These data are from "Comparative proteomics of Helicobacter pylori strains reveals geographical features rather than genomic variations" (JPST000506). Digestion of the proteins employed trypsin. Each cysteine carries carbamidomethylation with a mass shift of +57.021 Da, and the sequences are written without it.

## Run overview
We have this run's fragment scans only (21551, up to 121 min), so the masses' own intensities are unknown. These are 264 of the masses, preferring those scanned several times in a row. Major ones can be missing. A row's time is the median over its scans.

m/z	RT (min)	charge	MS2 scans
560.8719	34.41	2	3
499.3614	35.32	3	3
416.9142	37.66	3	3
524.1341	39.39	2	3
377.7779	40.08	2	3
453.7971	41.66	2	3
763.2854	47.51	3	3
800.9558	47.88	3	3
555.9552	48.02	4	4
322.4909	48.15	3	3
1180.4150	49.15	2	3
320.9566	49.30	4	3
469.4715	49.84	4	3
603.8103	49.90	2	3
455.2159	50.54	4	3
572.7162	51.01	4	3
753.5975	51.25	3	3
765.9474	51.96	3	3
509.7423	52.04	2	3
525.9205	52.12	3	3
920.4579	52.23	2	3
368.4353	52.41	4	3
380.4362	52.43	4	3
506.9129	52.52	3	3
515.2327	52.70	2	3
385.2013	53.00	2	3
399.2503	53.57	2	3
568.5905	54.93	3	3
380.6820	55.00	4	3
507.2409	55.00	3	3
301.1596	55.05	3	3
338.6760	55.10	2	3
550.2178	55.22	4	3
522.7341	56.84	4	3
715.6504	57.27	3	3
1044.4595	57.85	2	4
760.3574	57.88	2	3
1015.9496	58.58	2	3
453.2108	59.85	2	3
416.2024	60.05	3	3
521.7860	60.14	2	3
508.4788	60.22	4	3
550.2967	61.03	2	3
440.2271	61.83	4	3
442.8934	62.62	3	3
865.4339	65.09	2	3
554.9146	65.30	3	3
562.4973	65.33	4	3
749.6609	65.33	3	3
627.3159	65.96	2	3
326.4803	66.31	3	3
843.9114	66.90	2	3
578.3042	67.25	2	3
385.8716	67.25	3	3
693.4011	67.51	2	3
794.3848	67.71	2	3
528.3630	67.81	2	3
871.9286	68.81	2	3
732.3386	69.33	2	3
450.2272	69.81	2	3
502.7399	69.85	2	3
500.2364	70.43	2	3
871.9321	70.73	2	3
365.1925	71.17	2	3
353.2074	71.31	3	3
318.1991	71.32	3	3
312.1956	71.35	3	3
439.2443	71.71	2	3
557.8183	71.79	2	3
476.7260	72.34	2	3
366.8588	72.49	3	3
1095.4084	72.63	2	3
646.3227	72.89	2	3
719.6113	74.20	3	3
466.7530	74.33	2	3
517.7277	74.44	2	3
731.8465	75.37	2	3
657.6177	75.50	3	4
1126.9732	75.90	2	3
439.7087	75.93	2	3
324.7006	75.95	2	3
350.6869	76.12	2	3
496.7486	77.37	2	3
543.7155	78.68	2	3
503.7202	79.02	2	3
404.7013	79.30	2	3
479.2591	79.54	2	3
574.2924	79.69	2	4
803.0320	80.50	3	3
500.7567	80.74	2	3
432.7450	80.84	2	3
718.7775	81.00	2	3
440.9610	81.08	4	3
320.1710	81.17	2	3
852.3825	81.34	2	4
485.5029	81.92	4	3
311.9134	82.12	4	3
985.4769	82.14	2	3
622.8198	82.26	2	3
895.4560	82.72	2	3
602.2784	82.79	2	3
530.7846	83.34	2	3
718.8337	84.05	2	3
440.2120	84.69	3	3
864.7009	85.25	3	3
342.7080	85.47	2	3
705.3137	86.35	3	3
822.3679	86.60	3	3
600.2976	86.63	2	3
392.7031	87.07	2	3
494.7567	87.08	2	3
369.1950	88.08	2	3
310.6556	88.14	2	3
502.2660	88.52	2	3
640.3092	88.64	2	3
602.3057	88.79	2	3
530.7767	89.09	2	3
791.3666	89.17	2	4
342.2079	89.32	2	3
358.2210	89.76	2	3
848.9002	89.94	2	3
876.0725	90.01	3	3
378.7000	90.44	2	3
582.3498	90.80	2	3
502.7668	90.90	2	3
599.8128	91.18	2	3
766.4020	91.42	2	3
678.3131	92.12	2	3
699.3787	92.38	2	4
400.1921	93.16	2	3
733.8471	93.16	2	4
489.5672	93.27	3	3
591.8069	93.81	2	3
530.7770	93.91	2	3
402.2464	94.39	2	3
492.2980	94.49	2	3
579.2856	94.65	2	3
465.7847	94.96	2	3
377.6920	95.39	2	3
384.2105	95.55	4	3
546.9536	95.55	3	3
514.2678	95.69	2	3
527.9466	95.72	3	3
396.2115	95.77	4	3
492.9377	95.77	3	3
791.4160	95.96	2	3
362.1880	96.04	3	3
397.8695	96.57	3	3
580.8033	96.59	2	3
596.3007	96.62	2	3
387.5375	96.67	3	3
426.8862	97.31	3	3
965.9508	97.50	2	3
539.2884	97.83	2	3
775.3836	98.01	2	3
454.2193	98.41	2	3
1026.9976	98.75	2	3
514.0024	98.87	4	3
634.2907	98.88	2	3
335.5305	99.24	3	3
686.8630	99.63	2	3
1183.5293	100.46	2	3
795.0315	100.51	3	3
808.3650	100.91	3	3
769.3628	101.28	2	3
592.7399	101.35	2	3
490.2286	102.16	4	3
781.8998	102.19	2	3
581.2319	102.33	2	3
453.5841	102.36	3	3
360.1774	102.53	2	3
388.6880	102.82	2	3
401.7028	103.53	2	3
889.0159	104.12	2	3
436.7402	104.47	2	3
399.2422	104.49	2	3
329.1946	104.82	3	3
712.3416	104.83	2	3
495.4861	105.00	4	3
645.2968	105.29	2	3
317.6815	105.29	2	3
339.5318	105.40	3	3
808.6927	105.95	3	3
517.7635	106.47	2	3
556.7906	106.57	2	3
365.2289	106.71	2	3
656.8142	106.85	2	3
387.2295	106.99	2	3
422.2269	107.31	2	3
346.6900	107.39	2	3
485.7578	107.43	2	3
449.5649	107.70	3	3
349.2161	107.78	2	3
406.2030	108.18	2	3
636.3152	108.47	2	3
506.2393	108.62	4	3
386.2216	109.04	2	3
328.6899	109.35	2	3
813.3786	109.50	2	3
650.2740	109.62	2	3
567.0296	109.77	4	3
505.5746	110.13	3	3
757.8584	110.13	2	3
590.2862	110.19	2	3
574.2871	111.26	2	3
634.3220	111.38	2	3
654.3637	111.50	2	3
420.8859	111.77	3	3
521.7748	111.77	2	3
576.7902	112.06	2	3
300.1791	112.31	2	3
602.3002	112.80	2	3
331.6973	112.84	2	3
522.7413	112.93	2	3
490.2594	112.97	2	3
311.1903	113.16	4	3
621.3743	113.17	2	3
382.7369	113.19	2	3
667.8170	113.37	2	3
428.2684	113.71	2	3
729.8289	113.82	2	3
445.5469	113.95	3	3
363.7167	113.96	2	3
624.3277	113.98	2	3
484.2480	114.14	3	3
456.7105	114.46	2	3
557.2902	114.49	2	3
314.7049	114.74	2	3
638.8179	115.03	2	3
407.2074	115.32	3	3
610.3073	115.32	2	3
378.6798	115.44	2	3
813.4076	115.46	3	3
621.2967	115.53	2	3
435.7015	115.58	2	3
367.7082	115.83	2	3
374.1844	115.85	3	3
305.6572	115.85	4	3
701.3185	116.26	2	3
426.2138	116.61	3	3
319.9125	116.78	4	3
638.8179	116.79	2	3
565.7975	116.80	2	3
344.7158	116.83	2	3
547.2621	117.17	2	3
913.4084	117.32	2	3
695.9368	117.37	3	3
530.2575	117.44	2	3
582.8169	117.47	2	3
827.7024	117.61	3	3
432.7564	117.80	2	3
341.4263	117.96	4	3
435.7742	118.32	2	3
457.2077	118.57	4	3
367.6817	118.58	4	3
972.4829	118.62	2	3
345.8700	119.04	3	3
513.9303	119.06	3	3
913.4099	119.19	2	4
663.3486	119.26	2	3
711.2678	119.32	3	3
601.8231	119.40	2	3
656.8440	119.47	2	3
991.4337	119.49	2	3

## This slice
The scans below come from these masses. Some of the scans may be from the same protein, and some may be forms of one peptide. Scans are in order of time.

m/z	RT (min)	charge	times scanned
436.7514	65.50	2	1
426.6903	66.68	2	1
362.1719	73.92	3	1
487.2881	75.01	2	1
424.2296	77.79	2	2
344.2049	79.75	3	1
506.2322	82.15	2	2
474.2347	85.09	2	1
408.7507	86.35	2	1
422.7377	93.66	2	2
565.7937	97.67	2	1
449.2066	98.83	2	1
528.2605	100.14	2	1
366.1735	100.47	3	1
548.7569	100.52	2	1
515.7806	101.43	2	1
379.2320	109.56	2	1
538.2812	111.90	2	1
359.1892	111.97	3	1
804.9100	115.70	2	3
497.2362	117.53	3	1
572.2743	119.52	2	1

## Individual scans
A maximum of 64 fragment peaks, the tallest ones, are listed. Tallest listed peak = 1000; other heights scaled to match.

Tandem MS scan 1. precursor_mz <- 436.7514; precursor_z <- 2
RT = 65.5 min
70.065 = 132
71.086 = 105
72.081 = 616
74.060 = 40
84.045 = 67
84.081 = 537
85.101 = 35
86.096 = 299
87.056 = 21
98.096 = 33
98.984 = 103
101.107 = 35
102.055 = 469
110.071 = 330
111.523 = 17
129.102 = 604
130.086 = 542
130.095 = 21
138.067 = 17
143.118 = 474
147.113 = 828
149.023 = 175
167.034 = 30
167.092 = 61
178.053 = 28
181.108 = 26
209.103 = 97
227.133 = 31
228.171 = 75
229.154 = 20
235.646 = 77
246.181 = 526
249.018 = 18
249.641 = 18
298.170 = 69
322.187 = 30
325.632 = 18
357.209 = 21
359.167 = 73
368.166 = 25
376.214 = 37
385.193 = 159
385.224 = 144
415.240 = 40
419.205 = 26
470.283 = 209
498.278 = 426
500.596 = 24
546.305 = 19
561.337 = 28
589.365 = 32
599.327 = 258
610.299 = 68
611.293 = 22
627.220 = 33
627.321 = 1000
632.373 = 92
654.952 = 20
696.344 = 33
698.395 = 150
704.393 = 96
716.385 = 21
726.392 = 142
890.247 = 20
Suggested sequence: RGGNIEVK
Match confidence: fairly confident
From: Flagellar hook-associated protein 2 (fliD, P96786)
Ions assigned: 72.081 immonium V, 84.045 immonium E-H2O, 84.081 immonium K-NH3, 86.096 immonium L/I, 87.056 immonium N, 101.107 immonium K, 102.055 immonium E, 129.102 y_1-H2O, 130.086 y_1-NH3, 147.113 y_1, 228.171 y_2-H2O, 229.154 y_2-NH3, 246.181 y_2, 249.641 b_5^2, 357.209 y_3-H2O, 368.166 b_4-NH3, 385.193 b_4, 470.283 a_5, 498.278 b_5, 599.327 a_6, 610.299 b_6-NH3, 627.321 b_6, 698.395 a_7, 726.392 b_7

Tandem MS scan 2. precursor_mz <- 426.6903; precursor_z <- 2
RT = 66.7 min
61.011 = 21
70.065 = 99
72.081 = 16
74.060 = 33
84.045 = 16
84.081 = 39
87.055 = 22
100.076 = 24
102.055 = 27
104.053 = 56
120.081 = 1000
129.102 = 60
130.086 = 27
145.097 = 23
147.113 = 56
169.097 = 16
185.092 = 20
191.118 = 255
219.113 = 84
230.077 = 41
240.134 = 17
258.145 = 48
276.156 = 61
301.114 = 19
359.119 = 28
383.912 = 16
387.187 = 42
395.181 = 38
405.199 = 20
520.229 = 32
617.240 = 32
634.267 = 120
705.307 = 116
Suggested sequence: FANDEEK
Match confidence: confident
From: Beta-ketoacyl-[acyl-carrier-protein] synthase III (fabH, O24994)
Ions assigned: 84.045 immonium E-H2O, 84.081 immonium K-NH3, 87.055 immonium N, 102.055 immonium E, 120.081 immonium F, 129.102 y_1-H2O, 130.086 y_1-NH3, 147.113 y_1, 191.118 a_2, 219.113 b_2, 230.077 int(ND), 258.145 y_2-H2O, 276.156 y_2, 301.114 int(AND), 359.119 int(NDE), 387.187 y_3-H2O, 405.199 y_3, 520.229 y_4, 617.240 y_5-NH3, 634.267 y_5, 705.307 y_6

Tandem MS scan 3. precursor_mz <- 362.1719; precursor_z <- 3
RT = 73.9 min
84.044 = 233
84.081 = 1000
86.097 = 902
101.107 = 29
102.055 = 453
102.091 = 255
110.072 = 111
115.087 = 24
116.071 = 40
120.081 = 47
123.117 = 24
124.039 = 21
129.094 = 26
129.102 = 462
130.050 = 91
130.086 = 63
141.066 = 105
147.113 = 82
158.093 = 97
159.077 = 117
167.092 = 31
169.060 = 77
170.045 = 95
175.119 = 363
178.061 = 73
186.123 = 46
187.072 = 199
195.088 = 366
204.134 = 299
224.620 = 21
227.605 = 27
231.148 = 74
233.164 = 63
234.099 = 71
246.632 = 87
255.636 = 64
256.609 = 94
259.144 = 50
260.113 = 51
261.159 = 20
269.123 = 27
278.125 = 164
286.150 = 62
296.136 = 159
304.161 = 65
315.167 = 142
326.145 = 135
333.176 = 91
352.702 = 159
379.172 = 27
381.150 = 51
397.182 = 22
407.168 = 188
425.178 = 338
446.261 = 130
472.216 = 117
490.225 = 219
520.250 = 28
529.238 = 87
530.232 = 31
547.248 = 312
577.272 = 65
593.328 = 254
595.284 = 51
Suggested sequence: GHTELGEGER
Match confidence: confident
From: DUF1882 domain-containing protein (DB721_00815, A0A1A9H603)
Ions assigned: 84.044 immonium E-H2O, 86.097 immonium L/I, 102.055 immonium E, 110.072 immonium H, 158.093 y_1-NH3, 159.077 int(GE-CO), 167.092 a_2, 169.060 int(GE-H2O), 175.119 y_1, 187.072 int(GE), 195.088 b_2, 278.125 b_3-H2O, 286.150 y_2-H2O, 296.136 b_3, 304.161 y_2, 397.182 a_4, 407.168 b_4-H2O, 425.178 b_4, 472.216 y_4-H2O, 490.225 y_4, 520.250 b_5-H2O, 529.238 y_5-H2O, 547.248 y_5, 577.272 b_6-H2O, 595.284 b_6

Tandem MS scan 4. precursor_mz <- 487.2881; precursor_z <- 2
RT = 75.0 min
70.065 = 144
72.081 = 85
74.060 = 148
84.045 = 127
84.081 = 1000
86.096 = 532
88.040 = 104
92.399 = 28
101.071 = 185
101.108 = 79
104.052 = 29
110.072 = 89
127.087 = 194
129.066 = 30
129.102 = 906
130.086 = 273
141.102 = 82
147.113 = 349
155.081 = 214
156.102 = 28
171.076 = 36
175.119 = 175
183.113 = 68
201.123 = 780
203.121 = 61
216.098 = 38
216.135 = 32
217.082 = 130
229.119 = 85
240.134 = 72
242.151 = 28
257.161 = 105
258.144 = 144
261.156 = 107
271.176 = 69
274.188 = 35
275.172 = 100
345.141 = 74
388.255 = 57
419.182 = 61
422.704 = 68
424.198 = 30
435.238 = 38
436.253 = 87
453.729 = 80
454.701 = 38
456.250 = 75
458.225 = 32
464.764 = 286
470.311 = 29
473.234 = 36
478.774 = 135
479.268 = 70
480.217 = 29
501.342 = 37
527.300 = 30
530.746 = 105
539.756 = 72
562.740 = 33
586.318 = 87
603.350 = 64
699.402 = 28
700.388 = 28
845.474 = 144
Suggested sequence: KSQEILQK
Match confidence: confident
From: S-adenosylmethionine:tRNA ribosyltransferase-isomerase (queA, O25702)
Ions assigned: 84.045 immonium E-H2O, 84.081 immonium K-NH3, 86.096 immonium L/I, 101.071 immonium Q, 101.108 a_1, 129.102 y_1-H2O, 130.086 y_1-NH3, 147.113 y_1, 216.135 b_2, 257.161 y_2-H2O, 258.144 y_2-NH3, 275.172 y_2, 345.141 int(SQE), 388.255 y_3, 458.225 int(SQEI), 473.234 b_4, 478.774 precursor-NH3^2, 501.342 y_4, 586.318 b_5, 699.402 b_6, 845.474 y_7

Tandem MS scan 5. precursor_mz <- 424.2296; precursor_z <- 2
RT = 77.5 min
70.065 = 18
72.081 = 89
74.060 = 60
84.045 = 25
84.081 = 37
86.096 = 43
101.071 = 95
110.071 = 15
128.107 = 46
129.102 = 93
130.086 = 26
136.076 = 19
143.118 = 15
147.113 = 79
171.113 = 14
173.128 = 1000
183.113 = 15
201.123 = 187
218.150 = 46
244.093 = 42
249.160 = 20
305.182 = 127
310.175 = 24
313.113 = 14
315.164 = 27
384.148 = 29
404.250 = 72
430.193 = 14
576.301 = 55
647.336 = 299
Suggested sequence: TVAGDVSAK
Match confidence: confident
From: Outer membrane protein Omp18 (HK440_06255, A0A2T6R3Y4)
Ions assigned: 72.081 immonium V, 74.060 a_1, 84.081 immonium K-NH3, 129.102 y_1-H2O, 130.086 y_1-NH3, 143.118 int(VA-CO), 147.113 y_1, 171.113 int(VA), 173.128 a_2, 183.113 b_2-H2O, 201.123 b_2, 218.150 y_2, 244.093 int(AGD), 305.182 y_3, 315.164 y_7-H2O^2, 404.250 y_4, 576.301 y_6, 647.336 y_7

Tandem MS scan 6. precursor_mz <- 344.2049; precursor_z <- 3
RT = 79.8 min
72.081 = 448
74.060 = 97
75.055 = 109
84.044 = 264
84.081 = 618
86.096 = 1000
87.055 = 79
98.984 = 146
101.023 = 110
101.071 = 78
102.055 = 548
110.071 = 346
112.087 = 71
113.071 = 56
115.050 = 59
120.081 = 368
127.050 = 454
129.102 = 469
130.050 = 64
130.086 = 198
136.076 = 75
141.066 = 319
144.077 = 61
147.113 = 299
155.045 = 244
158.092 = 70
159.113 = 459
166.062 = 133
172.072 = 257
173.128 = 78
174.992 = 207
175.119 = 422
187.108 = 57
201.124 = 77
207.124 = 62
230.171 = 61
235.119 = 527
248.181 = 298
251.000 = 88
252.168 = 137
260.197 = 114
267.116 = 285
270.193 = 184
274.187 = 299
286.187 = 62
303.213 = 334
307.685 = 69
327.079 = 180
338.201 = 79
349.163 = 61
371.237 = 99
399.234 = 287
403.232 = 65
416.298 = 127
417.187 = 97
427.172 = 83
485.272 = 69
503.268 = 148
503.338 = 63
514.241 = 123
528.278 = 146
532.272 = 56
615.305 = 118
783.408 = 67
Suggested sequence: RLEESIKR
Match confidence: confident
From: Queuine tRNA-ribosyltransferase (tgt, O08314)
Ions assigned: 84.044 immonium E-H2O, 84.081 immonium K-NH3, 86.096 immonium L/I, 102.055 immonium E, 112.087 immonium R-NH3, 158.092 y_1-NH3, 175.119 y_1, 252.168 y_4^2, 270.193 b_2, 286.187 y_2-NH3, 303.213 y_2, 307.685 y_5-H2O^2, 338.201 precursor-H2O^3, 371.237 a_3, 399.234 b_3, 416.298 y_3, 528.278 b_4, 615.305 b_5

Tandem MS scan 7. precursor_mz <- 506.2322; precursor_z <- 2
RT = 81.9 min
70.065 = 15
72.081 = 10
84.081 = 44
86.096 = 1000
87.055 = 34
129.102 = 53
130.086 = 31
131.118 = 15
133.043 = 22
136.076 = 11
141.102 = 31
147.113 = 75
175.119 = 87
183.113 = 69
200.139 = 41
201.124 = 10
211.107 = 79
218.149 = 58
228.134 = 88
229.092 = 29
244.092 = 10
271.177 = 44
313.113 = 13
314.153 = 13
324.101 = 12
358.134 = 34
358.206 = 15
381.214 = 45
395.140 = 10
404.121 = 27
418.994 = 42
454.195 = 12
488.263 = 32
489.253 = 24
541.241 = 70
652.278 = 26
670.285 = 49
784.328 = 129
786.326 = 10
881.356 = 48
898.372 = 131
Suggested sequence: INNECYAK
Match confidence: confident
From: DUF342 domain-containing protein (HPATCC43504_01073, A0AAD1DD25)
Ions assigned: 84.081 immonium K-NH3, 86.096 immonium L/I, 87.055 immonium N, 129.102 y_1-H2O, 130.086 y_1-NH3, 133.043 immonium C(cam), 136.076 immonium Y, 147.113 y_1, 200.139 a_2, 201.124 y_2-NH3, 211.107 b_2-NH3, 218.149 y_2, 228.134 b_2, 229.092 int(NN), 244.092 int(NE), 324.101 int(CY), 358.134 int(NNE), 381.214 y_3, 395.140 int(CYA), 404.121 int(NEC), 454.195 b_4-NH3, 541.241 y_4, 652.278 y_5-H2O, 670.285 y_5, 784.328 y_6, 898.372 y_7

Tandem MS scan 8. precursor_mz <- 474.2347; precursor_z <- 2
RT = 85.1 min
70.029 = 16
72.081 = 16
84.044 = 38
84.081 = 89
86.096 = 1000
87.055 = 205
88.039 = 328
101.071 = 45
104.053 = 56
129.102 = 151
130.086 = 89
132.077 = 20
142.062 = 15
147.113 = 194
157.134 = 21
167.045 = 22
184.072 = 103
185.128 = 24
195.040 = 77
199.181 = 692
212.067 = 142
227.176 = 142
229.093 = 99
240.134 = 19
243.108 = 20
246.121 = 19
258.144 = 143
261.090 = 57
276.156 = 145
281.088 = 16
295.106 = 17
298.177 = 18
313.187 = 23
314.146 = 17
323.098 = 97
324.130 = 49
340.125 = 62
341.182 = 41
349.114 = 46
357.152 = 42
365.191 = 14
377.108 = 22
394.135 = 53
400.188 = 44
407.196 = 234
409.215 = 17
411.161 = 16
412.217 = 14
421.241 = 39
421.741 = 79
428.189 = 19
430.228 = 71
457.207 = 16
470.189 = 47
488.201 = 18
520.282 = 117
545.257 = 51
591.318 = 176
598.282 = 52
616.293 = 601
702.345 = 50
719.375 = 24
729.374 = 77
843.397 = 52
Suggested sequence: NNQAIMEK
Match confidence: confident
From: a variant or close relative of DUF342 domain-containing protein (HPATCC43504_01073, A0AAD1DD25)
Ions assigned: 84.044 immonium E-H2O, 84.081 immonium K-NH3, 86.096 immonium L/I, 87.055 a_1, 101.071 immonium Q, 104.053 immonium M, 129.102 y_1-H2O, 130.086 y_1-NH3, 147.113 y_1, 157.134 int(AI-CO), 185.128 int(AI), 212.067 b_2-NH3, 229.093 b_2, 243.108 int(NQ), 258.144 y_2-H2O, 261.090 int(ME), 276.156 y_2, 313.187 int(QAI), 314.146 int(NQA), 340.125 b_3-NH3, 357.152 b_3, 407.196 y_3, 411.161 b_4-NH3, 428.189 b_4, 520.282 y_4, 591.318 y_5, 702.345 y_6-NH3, 719.375 y_6

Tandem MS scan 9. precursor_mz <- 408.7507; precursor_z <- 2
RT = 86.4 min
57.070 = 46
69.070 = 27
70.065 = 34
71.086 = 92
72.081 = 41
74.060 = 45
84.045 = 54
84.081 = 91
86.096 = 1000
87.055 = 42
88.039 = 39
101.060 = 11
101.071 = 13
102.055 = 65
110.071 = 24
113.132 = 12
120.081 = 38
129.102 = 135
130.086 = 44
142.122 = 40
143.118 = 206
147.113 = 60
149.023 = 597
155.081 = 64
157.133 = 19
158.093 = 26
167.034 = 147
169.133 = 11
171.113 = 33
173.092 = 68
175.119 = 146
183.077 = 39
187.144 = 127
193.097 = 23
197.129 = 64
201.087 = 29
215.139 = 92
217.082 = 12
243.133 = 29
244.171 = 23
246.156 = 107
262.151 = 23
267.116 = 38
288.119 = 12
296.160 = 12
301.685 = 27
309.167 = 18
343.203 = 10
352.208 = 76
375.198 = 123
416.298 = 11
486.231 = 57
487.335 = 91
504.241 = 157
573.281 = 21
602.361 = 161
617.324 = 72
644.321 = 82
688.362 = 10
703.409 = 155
Suggested sequence: ITDALKR
Match confidence: tentative
Competing matches: LTDALKR (doubtful)
I/L variants: identical fragment masses.
From: Threonine--tRNA ligase (thrS, P56071), if the peptide is right
Ions assigned, assuming the first: 74.060 immonium T, 84.081 immonium K-NH3, 86.096 immonium L/I, 88.039 immonium D, 158.093 y_1-NH3, 175.119 y_1, 187.144 a_2, 197.129 b_2-H2O, 215.139 b_2, 217.082 int(TD), 244.171 y_4^2, 288.119 int(TDA), 301.685 y_5^2, 343.203 y_6-H2O^2, 352.208 y_6^2, 416.298 y_3, 487.335 y_4, 602.361 y_5, 703.409 y_6

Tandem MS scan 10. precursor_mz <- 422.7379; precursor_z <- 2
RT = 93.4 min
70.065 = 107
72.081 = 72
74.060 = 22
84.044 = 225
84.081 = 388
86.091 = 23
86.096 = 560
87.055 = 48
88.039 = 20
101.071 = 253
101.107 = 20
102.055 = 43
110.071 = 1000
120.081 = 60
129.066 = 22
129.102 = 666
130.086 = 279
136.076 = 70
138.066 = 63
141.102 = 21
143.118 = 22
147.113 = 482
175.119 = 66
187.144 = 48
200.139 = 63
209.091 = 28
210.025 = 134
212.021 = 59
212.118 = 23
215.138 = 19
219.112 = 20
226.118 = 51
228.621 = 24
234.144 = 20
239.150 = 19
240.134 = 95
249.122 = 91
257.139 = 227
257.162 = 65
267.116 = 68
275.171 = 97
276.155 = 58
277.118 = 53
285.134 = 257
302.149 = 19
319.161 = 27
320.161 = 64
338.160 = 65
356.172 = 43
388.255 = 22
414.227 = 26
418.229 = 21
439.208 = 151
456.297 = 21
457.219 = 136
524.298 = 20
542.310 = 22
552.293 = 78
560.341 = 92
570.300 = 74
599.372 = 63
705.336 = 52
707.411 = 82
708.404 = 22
Suggested sequence: HFATLQK
Match confidence: confident
From: Porphobilinogen deaminase (hemC, P56140)
Ions assigned: 74.060 immonium T, 84.044 immonium Q-NH3, 84.081 immonium K-NH3, 86.096 immonium L/I, 101.071 immonium Q, 101.107 immonium K, 110.071 immonium H, 120.081 immonium F, 129.102 y_1-H2O, 130.086 y_1-NH3, 147.113 y_1, 187.144 int(TL-CO), 215.138 int(TL), 219.112 int(FA), 257.139 a_2, 257.162 y_2-H2O, 275.171 y_2, 285.134 b_2, 302.149 int(FAT-H2O), 320.161 int(FAT), 338.160 b_3-H2O, 356.172 b_3, 388.255 y_3, 414.227 precursor-NH3^2, 439.208 b_4-H2O, 457.219 b_4, 542.310 a_5, 552.293 b_5-H2O, 560.341 y_5, 570.300 b_5, 707.411 y_6

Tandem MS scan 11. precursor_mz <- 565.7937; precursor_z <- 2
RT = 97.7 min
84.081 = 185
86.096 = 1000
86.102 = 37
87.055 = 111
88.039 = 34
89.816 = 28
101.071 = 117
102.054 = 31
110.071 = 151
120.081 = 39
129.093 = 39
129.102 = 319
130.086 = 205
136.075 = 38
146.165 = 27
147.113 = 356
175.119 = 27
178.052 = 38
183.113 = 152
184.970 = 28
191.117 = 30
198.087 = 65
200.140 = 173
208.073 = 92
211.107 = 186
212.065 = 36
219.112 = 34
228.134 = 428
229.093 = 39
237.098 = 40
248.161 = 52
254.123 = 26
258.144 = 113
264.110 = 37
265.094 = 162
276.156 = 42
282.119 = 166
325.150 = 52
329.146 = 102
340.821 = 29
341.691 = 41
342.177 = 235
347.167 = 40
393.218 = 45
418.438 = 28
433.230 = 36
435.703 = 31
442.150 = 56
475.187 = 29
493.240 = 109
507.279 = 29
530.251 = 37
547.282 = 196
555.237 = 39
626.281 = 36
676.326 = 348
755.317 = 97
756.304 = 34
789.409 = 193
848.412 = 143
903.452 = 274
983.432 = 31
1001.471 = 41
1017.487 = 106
Suggested sequence: LNNLENNATK
Match confidence: confident
From: Ferrochelatase (hemH, A0A4Y4SKQ3)
Ions assigned: 84.081 immonium K-NH3, 86.096 immonium L/I, 87.055 immonium N, 102.054 immonium E, 129.102 y_1-H2O, 130.086 y_1-NH3, 147.113 y_1, 200.140 a_2, 211.107 b_2-NH3, 228.134 b_2, 229.093 int(NN), 248.161 y_2, 325.150 b_3-NH3, 342.177 b_3, 530.251 y_5-NH3, 547.282 y_5, 676.326 y_6, 789.409 y_7, 903.452 y_8, 1017.487 y_9

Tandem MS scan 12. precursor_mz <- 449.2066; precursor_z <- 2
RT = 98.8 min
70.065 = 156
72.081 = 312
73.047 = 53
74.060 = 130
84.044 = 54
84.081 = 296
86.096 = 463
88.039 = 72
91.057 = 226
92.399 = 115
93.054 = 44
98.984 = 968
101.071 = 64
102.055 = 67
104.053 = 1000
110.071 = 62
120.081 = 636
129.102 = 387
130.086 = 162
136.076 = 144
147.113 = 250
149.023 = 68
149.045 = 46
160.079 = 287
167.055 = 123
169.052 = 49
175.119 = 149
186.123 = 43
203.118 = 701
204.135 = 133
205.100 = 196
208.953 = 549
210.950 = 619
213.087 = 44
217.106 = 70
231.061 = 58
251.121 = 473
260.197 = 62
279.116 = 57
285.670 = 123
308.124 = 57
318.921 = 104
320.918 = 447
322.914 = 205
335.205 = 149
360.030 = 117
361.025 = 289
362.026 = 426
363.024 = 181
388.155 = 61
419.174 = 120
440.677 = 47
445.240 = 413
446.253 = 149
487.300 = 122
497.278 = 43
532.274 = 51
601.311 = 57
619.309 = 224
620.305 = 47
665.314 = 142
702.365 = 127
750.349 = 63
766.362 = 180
Suggested sequence: MTEM[Oxidation]ELK
Match confidence: confident
From: DUF1882 domain-containing protein (DB721_00815, A0A1A9H603)
Ions assigned: 74.060 immonium T, 84.044 immonium E-H2O, 84.081 immonium K-NH3, 86.096 immonium L/I, 102.055 immonium E, 104.053 immonium M, 129.102 y_1-H2O, 130.086 y_1-NH3, 147.113 y_1, 205.100 a_2, 260.197 y_2, 665.314 y_5, 702.365 y_6-CH4SO, 766.362 y_6

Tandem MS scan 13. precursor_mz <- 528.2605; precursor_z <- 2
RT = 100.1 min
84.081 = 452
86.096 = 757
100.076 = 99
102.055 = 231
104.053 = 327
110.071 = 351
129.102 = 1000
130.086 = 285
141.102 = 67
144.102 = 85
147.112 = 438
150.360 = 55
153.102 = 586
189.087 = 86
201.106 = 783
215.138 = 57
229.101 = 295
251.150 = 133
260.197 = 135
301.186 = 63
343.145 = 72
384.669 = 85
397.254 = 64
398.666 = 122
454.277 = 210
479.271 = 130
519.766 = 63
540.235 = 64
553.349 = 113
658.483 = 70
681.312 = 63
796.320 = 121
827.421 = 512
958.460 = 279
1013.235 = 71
Suggested sequence: PMNCVGHIK
Match confidence: confident
From: Threonine--tRNA ligase (thrS, P56071)
Ions assigned: 84.081 immonium K-NH3, 86.096 immonium L/I, 104.053 immonium M, 110.071 immonium H, 129.102 y_1-H2O, 130.086 y_1-NH3, 147.112 y_1, 201.106 a_2, 229.101 b_2, 251.150 int(HI), 260.197 y_2, 343.145 b_3, 397.254 y_3, 398.666 b_7^2, 454.277 y_4, 553.349 y_5, 796.320 b_7, 827.421 y_7, 958.460 y_8

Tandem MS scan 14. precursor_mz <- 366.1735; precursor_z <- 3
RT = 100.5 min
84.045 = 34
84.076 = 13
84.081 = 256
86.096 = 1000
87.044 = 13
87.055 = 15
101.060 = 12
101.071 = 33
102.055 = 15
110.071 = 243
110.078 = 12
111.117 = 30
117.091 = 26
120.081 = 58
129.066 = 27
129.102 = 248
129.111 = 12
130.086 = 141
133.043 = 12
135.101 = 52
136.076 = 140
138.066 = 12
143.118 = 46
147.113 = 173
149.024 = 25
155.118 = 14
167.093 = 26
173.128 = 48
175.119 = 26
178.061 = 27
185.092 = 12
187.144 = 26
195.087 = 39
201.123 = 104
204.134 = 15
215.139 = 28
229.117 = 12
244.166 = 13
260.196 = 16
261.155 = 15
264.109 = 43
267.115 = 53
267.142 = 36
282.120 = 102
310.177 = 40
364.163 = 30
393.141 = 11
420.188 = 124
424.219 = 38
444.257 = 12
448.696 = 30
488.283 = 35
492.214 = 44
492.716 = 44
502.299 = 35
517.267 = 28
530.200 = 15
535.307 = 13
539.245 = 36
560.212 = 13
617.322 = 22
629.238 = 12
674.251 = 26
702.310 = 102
Suggested sequence: ISGHYDNYK
Match confidence: confident
From: Threonine--tRNA ligase (thrS, P56071)
Ions assigned: 84.081 immonium K-NH3, 86.096 immonium L/I, 87.055 immonium N, 110.071 immonium H, 129.102 y_1-H2O, 130.086 y_1-NH3, 136.076 immonium Y, 147.113 y_1, 167.093 int(GH-CO), 173.128 a_2, 195.087 int(GH), 201.123 b_2, 264.109 int(SGH-H2O), 282.120 int(SGH), 310.177 y_2, 393.141 int(YDN), 420.188 y_6^2, 424.219 y_3, 448.696 y_7^2, 492.214 y_8^2, 492.716 y_8^2 iso1, 530.200 int(HYDN), 539.245 y_4, 702.310 y_5

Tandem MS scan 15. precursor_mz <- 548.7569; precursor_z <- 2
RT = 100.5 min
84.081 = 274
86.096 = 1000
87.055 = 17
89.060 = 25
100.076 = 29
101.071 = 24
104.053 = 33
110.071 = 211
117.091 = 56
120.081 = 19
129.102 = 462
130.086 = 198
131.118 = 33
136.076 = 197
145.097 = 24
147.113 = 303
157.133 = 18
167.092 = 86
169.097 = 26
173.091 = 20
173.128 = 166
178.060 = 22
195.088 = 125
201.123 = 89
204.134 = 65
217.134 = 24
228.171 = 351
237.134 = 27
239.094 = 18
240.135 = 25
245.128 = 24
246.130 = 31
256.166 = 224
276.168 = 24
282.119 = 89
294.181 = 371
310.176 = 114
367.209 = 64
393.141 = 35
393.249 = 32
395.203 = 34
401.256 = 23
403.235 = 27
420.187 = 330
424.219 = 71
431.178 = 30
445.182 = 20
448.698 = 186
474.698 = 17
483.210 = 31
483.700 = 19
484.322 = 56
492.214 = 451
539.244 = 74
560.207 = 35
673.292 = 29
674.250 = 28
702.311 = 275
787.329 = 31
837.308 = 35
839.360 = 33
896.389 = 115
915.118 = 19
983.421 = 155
The same neutral mass as scan 14, at another charge and at about the same time. Recurring here: that scan's y_1, y_2, y_3, y_4, y_5, y_6^2, y_7^2 and y_8^2.
Suggested sequence: ISGHYDNYK
Match confidence: confident
From: Threonine--tRNA ligase (thrS, P56071)
Ions assigned: 84.081 immonium K-NH3, 86.096 immonium L/I, 87.055 immonium N, 110.071 immonium H, 129.102 y_1-H2O, 130.086 y_1-NH3, 136.076 immonium Y, 147.113 y_1, 167.092 int(GH-CO), 173.128 a_2, 195.088 int(GH), 201.123 b_2, 240.135 b_3-H2O, 282.119 int(SGH), 310.176 y_2, 367.209 a_4, 393.141 int(YDN), 395.203 b_4, 420.187 y_6^2, 424.219 y_3, 445.182 int(SGHY), 448.698 y_7^2, 483.210 y_8-H2O^2, 483.700 y_8-NH3^2, 492.214 y_8^2, 539.244 y_4, 673.292 b_6, 702.311 y_5, 787.329 b_7, 839.360 y_6, 896.389 y_7, 983.421 y_8

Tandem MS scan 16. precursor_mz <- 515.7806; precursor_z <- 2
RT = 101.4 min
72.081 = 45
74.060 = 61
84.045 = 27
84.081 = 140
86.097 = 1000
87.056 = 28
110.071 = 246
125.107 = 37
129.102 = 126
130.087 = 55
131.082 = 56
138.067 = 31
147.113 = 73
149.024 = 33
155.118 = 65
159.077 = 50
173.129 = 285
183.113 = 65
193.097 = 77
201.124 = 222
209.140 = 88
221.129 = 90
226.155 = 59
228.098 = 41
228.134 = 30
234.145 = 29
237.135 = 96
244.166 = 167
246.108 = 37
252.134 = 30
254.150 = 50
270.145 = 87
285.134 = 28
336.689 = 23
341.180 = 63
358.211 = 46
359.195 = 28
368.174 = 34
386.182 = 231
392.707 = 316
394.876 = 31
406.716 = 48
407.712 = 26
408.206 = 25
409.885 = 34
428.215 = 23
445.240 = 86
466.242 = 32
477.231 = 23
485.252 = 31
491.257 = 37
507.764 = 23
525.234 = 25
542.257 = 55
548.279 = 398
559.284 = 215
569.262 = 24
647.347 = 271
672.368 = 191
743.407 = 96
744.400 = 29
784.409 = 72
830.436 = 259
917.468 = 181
Suggested sequence: LSSALNSNPK
Match confidence: confident
From: Flagellar hook-associated protein 2 (fliD, P96786)
Ions assigned: 84.081 immonium K-NH3, 86.097 immonium L/I, 87.056 immonium N, 129.102 y_1-H2O, 130.087 y_1-NH3, 131.082 int(SA-CO), 147.113 y_1, 159.077 int(SA), 173.129 a_2, 183.113 b_2-H2O, 201.124 b_2, 226.155 y_2-H2O, 228.098 int(SSA-H2O), 228.134 int(LN), 244.166 y_2, 246.108 int(SSA), 270.145 b_3-H2O, 336.689 y_6^2, 341.180 b_4-H2O, 358.211 y_3, 359.195 b_4, 406.716 y_8-H2O^2, 428.215 y_4-NH3, 445.240 y_4, 542.257 y_5-NH3, 559.284 y_5, 672.368 y_6, 743.407 y_7, 830.436 y_8, 917.468 y_9
Probably mixed in: TFHVGGTASR [z=2] - 386.182 b_3, 485.252 b_4, 491.257 y_5, 548.279 y_6, 647.347 y_7, 784.409 y_8

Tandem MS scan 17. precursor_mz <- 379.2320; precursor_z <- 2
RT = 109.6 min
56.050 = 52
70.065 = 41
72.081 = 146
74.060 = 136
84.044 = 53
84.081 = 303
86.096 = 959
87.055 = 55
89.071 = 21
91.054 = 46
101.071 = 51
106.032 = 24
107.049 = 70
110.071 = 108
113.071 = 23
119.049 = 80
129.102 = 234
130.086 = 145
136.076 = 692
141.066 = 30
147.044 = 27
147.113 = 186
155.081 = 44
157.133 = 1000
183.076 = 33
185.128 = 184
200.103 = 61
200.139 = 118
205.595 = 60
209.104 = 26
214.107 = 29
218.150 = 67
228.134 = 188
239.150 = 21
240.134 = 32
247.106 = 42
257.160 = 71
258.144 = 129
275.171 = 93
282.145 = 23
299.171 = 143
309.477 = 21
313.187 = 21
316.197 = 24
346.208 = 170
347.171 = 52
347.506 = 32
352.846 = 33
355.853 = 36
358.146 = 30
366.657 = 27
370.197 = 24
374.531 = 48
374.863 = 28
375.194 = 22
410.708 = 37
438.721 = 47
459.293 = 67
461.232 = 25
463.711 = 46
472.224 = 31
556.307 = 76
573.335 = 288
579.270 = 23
Suggested sequence: AINLAQK
Match confidence: tentative
Competing matches: ALNLAQK (doubtful)
I/L variants: identical fragment masses.
From: SabA N-terminal extracellular adhesion domain-containing protein (DD776_03935, A0A496JCS2)
Ions assigned, assuming the first: 84.044 immonium Q-NH3, 84.081 immonium K-NH3, 86.096 immonium L/I, 87.055 immonium N, 101.071 immonium Q, 129.102 y_1-H2O, 130.086 y_1-NH3, 147.113 y_1, 157.133 a_2, 185.128 b_2, 200.103 int(AQ), 200.139 int(IN-CO), 228.134 int(IN), 257.160 y_2-H2O, 258.144 y_2-NH3, 275.171 y_2, 282.145 b_3-NH3, 299.171 b_3, 313.187 int(LAQ), 346.208 y_3, 459.293 y_4, 556.307 y_5-NH3, 573.335 y_5

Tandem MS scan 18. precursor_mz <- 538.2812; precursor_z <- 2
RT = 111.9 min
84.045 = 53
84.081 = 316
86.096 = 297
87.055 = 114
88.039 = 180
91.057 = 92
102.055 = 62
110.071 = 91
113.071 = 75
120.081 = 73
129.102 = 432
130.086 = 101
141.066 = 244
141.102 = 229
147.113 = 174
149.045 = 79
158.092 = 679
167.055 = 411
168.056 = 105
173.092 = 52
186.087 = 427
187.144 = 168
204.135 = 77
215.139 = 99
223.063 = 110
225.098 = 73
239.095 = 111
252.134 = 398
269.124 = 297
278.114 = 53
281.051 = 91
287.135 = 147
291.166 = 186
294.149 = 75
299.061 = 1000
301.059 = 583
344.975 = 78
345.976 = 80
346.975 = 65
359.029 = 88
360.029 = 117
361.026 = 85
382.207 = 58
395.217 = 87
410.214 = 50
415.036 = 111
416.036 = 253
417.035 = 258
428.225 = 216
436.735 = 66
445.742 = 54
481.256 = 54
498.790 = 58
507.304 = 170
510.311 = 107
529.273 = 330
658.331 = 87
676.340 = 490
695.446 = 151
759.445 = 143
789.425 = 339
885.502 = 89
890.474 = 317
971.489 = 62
Suggested sequence: NATLFTHSGK
Match confidence: confident
From: Queuine tRNA-ribosyltransferase (tgt, O08314)
Ions assigned: 84.081 immonium K-NH3, 86.096 immonium L/I, 87.055 a_1, 110.071 immonium H, 120.081 immonium F, 129.102 y_1-H2O, 130.086 y_1-NH3, 147.113 y_1, 158.092 a_2, 173.092 int(AT), 186.087 b_2, 187.144 int(TL-CO), 204.135 y_2, 215.139 int(TL), 225.098 int(HS), 269.124 b_3-H2O, 287.135 b_3, 291.166 y_3, 382.207 b_4-H2O, 395.217 y_7^2, 410.214 y_4-H2O, 428.225 y_4, 436.735 y_8-H2O^2, 445.742 y_8^2, 481.256 y_9^2, 529.273 y_5, 658.331 y_6-H2O, 676.340 y_6, 789.425 y_7, 890.474 y_8

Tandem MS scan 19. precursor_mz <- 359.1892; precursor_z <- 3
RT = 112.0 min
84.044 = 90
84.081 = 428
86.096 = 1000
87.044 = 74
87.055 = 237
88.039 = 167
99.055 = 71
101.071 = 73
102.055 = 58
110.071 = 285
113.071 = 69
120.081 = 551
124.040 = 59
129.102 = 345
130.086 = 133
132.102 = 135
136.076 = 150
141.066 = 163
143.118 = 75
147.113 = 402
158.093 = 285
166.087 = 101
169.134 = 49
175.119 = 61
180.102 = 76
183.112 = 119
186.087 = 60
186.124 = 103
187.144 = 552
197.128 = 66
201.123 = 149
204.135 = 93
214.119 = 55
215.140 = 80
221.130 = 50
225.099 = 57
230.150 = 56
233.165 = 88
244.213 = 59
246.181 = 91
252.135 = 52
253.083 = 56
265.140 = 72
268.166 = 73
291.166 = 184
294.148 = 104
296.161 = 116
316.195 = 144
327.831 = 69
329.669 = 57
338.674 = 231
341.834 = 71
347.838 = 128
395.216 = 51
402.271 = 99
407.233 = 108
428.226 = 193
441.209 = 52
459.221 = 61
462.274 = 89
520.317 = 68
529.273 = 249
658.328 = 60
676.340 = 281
The same neutral mass as scan 18, at another charge and at about the same time. Shared peaks include that scan's b_2, y_1, y_2, y_3, y_4, y_5, y_6 and y_7^2.
Suggested sequence: NATLFTHSGK
Match confidence: confident
From: Queuine tRNA-ribosyltransferase (tgt, O08314)
Ions assigned: 84.081 immonium K-NH3, 86.096 immonium L/I, 87.055 a_1, 110.071 immonium H, 120.081 immonium F, 129.102 y_1-H2O, 130.086 y_1-NH3, 147.113 y_1, 158.093 a_2, 186.087 b_2, 186.124 y_2-H2O, 187.144 int(TL-CO), 197.128 int(TL-H2O), 204.135 y_2, 215.140 int(TL), 225.099 int(HS), 265.140 y_5^2, 291.166 y_3, 329.669 y_6-H2O^2, 338.674 y_6^2, 395.216 y_7^2, 428.226 y_4, 529.273 y_5, 658.328 y_6-H2O, 676.340 y_6

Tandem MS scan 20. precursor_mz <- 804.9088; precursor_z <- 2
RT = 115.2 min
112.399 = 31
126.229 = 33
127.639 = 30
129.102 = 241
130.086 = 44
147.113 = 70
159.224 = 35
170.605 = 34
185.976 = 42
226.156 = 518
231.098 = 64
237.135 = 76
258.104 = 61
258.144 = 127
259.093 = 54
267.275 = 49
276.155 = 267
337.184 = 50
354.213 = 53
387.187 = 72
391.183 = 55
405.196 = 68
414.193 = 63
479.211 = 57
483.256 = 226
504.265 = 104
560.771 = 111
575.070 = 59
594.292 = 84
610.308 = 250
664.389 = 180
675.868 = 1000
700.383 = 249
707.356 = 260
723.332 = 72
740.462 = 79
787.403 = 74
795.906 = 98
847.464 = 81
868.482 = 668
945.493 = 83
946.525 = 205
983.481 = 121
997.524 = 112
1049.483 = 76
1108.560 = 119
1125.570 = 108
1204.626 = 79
Suggested sequence: EEPKQEPAPVVEEK
Match confidence: confident
From: Outer membrane protein Omp18 (HK440_06255, A0A2T6R3Y4)
Ions assigned: 129.102 y_1-H2O, 130.086 y_1-NH3, 147.113 y_1, 226.156 int(PK), 231.098 a_2, 258.144 y_2-H2O, 259.093 b_2, 276.155 y_2, 354.213 int(PKQ), 387.187 y_3-H2O, 405.196 y_3, 483.256 int(EPKQ), 504.265 y_4, 594.292 b_5-H2O, 675.868 y_12^2, 700.383 y_6, 723.332 b_6-H2O, 795.906 precursor-H2O^2, 868.482 y_8, 997.524 y_9, 1108.560 y_10-NH3, 1125.570 y_10, 1204.626 b_11

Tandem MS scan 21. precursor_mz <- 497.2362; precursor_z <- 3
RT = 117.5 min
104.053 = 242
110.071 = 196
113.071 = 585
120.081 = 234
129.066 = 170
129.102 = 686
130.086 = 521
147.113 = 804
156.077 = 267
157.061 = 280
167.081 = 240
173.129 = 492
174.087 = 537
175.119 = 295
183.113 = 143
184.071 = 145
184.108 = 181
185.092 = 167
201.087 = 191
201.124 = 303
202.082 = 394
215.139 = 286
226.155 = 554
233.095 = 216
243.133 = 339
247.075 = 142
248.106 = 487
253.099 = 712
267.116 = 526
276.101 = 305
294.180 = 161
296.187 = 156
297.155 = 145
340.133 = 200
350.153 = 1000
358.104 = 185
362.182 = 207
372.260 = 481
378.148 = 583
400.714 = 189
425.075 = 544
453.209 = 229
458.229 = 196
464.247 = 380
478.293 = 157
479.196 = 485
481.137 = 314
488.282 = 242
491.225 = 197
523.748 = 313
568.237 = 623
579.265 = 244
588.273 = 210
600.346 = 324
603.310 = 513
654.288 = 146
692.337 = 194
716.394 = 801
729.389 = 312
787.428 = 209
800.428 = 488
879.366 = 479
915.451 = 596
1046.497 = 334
Suggested sequence: NSLEMDAENNPKK
Match confidence: confident
From: Signal peptidase I (lepB, O25300)
Ions assigned: 104.053 immonium M, 129.102 y_1-H2O, 130.086 y_1-NH3, 147.113 y_1, 174.087 a_2, 184.071 b_2-H2O, 202.082 b_2, 297.155 b_3-H2O, 372.260 y_3, 400.714 y_7^2, 458.229 y_8^2, 523.748 y_9^2, 579.265 y_10-H2O^2, 588.273 y_10^2, 600.346 y_5, 729.389 y_6, 800.428 y_7, 915.451 y_8, 1046.497 y_9

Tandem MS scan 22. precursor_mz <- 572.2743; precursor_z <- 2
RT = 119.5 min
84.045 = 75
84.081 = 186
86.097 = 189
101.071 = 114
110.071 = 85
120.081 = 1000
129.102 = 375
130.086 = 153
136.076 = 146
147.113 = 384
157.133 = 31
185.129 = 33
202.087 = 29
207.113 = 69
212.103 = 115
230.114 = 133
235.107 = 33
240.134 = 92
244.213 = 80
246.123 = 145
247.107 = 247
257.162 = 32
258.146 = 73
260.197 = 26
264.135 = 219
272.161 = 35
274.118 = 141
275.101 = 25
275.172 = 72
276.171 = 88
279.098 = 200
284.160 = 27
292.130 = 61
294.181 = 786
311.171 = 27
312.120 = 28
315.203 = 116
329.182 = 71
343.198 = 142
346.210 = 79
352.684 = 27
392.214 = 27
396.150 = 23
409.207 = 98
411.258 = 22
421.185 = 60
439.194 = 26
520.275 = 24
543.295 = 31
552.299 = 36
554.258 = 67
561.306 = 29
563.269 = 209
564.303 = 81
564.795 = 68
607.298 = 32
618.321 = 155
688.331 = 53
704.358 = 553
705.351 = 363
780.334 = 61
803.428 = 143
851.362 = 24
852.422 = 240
Suggested sequence: QYFSGTNAQK
Match confidence: confident
From: site-specific DNA-methyltransferase (adenine-specific) (BIZ48_06035, A0A1Q9J8F1)
Ions assigned: 84.045 immonium Q-NH3, 84.081 immonium K-NH3, 101.071 a_1, 120.081 immonium F, 129.102 y_1-H2O, 130.086 y_1-NH3, 136.076 immonium Y, 147.113 y_1, 207.113 int(FS-CO), 235.107 int(FS), 257.162 y_2-H2O, 258.146 y_2-NH3, 264.135 a_2, 274.118 b_2-H2O, 275.101 b_2-NH3, 275.172 y_2, 292.130 b_2, 329.182 y_3-NH3, 346.210 y_3, 421.185 b_3-H2O, 439.194 b_3, 561.306 y_5, 563.269 precursor-H2O^2, 618.321 y_6, 688.331 y_7-NH3, 705.351 y_7, 780.334 b_7-H2O, 851.362 b_8-H2O, 852.422 y_8

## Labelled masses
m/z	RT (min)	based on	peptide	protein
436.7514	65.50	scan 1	RGGNIEVK	fliD
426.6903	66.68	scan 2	FANDEEK	fabH
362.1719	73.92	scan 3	GHTELGEGER	DUF1882 domain-containing protein (A0A1A9H603)
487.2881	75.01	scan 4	KSQEILQK	queA
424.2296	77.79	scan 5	TVAGDVSAK	Outer membrane protein Omp18 (A0A2T6R3Y4)
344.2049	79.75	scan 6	RLEESIKR	tgt
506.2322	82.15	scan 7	INNECYAK	DUF342 domain-containing protein (A0AAD1DD25)
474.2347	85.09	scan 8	NNQAIMEK	a variant or close relative of DUF342 domain-containing protein (A0AAD1DD25)
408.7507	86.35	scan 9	ITDALKR (only a guess)	thrS, if the peptide is right
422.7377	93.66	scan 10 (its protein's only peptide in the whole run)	HFATLQK	hemC (rests on one peptide)
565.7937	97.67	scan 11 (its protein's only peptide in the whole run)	LNNLENNATK	hemH (rests on one peptide)
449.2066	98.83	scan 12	MTEM[Oxidation]ELK	DUF1882 domain-containing protein (A0A1A9H603)
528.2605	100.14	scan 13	PMNCVGHIK	thrS
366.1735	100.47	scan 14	ISGHYDNYK	thrS
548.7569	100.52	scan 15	ISGHYDNYK	thrS
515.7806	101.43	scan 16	LSSALNSNPK	fliD
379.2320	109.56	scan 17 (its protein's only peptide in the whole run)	AINLAQK (I or L uncertain)	SabA N-terminal extracellular adhesion domain-containing protein (A0A496JCS2) (rests on one peptide)
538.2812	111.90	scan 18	NATLFTHSGK	tgt
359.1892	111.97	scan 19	NATLFTHSGK	tgt
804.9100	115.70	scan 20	EEPKQEPAPVVEEK	Outer membrane protein Omp18 (A0A2T6R3Y4)
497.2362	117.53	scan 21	NSLEMDAENNPKK	lepB
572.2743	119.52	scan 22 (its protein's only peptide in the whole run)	QYFSGTNAQK	site-specific DNA-methyltransferase (adenine-specific) (A0A1Q9J8F1) (rests on one peptide)

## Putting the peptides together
- Scans 1 and 16: 2 peptides of Flagellar hook-associated protein 2 (fliD, P96786). These scans cover residues 294-301 and 568-577 of its 685 residues.
- Scans 3 and 12: 2 peptides of DUF1882 domain-containing protein (DB721_00815, A0A1A9H603). These scans cover residues 1-7 and 120-129 of its 180 residues.
- Scans 5 and 20: 2 peptides of Outer membrane protein Omp18 (HK440_06255, A0A2T6R3Y4). These scans cover residues 27-35 and 51-64 of its 179 residues.
- Scans 6, 18 and 19: 2 peptides of Queuine tRNA-ribosyltransferase (tgt, O08314). These scans cover residues 155-162 and 275-284 of its 371 residues.
- Scans 7 and 8: 2 peptides of DUF342 domain-containing protein (HPATCC43504_01073, A0AAD1DD25) or of its close relatives.
- Scans 13, 14 and 15: 2 peptides of Threonine--tRNA ligase (thrS, P56071). These scans cover residues 282-290 and 307-315 of its 612 residues. Scan 9 may belong here too.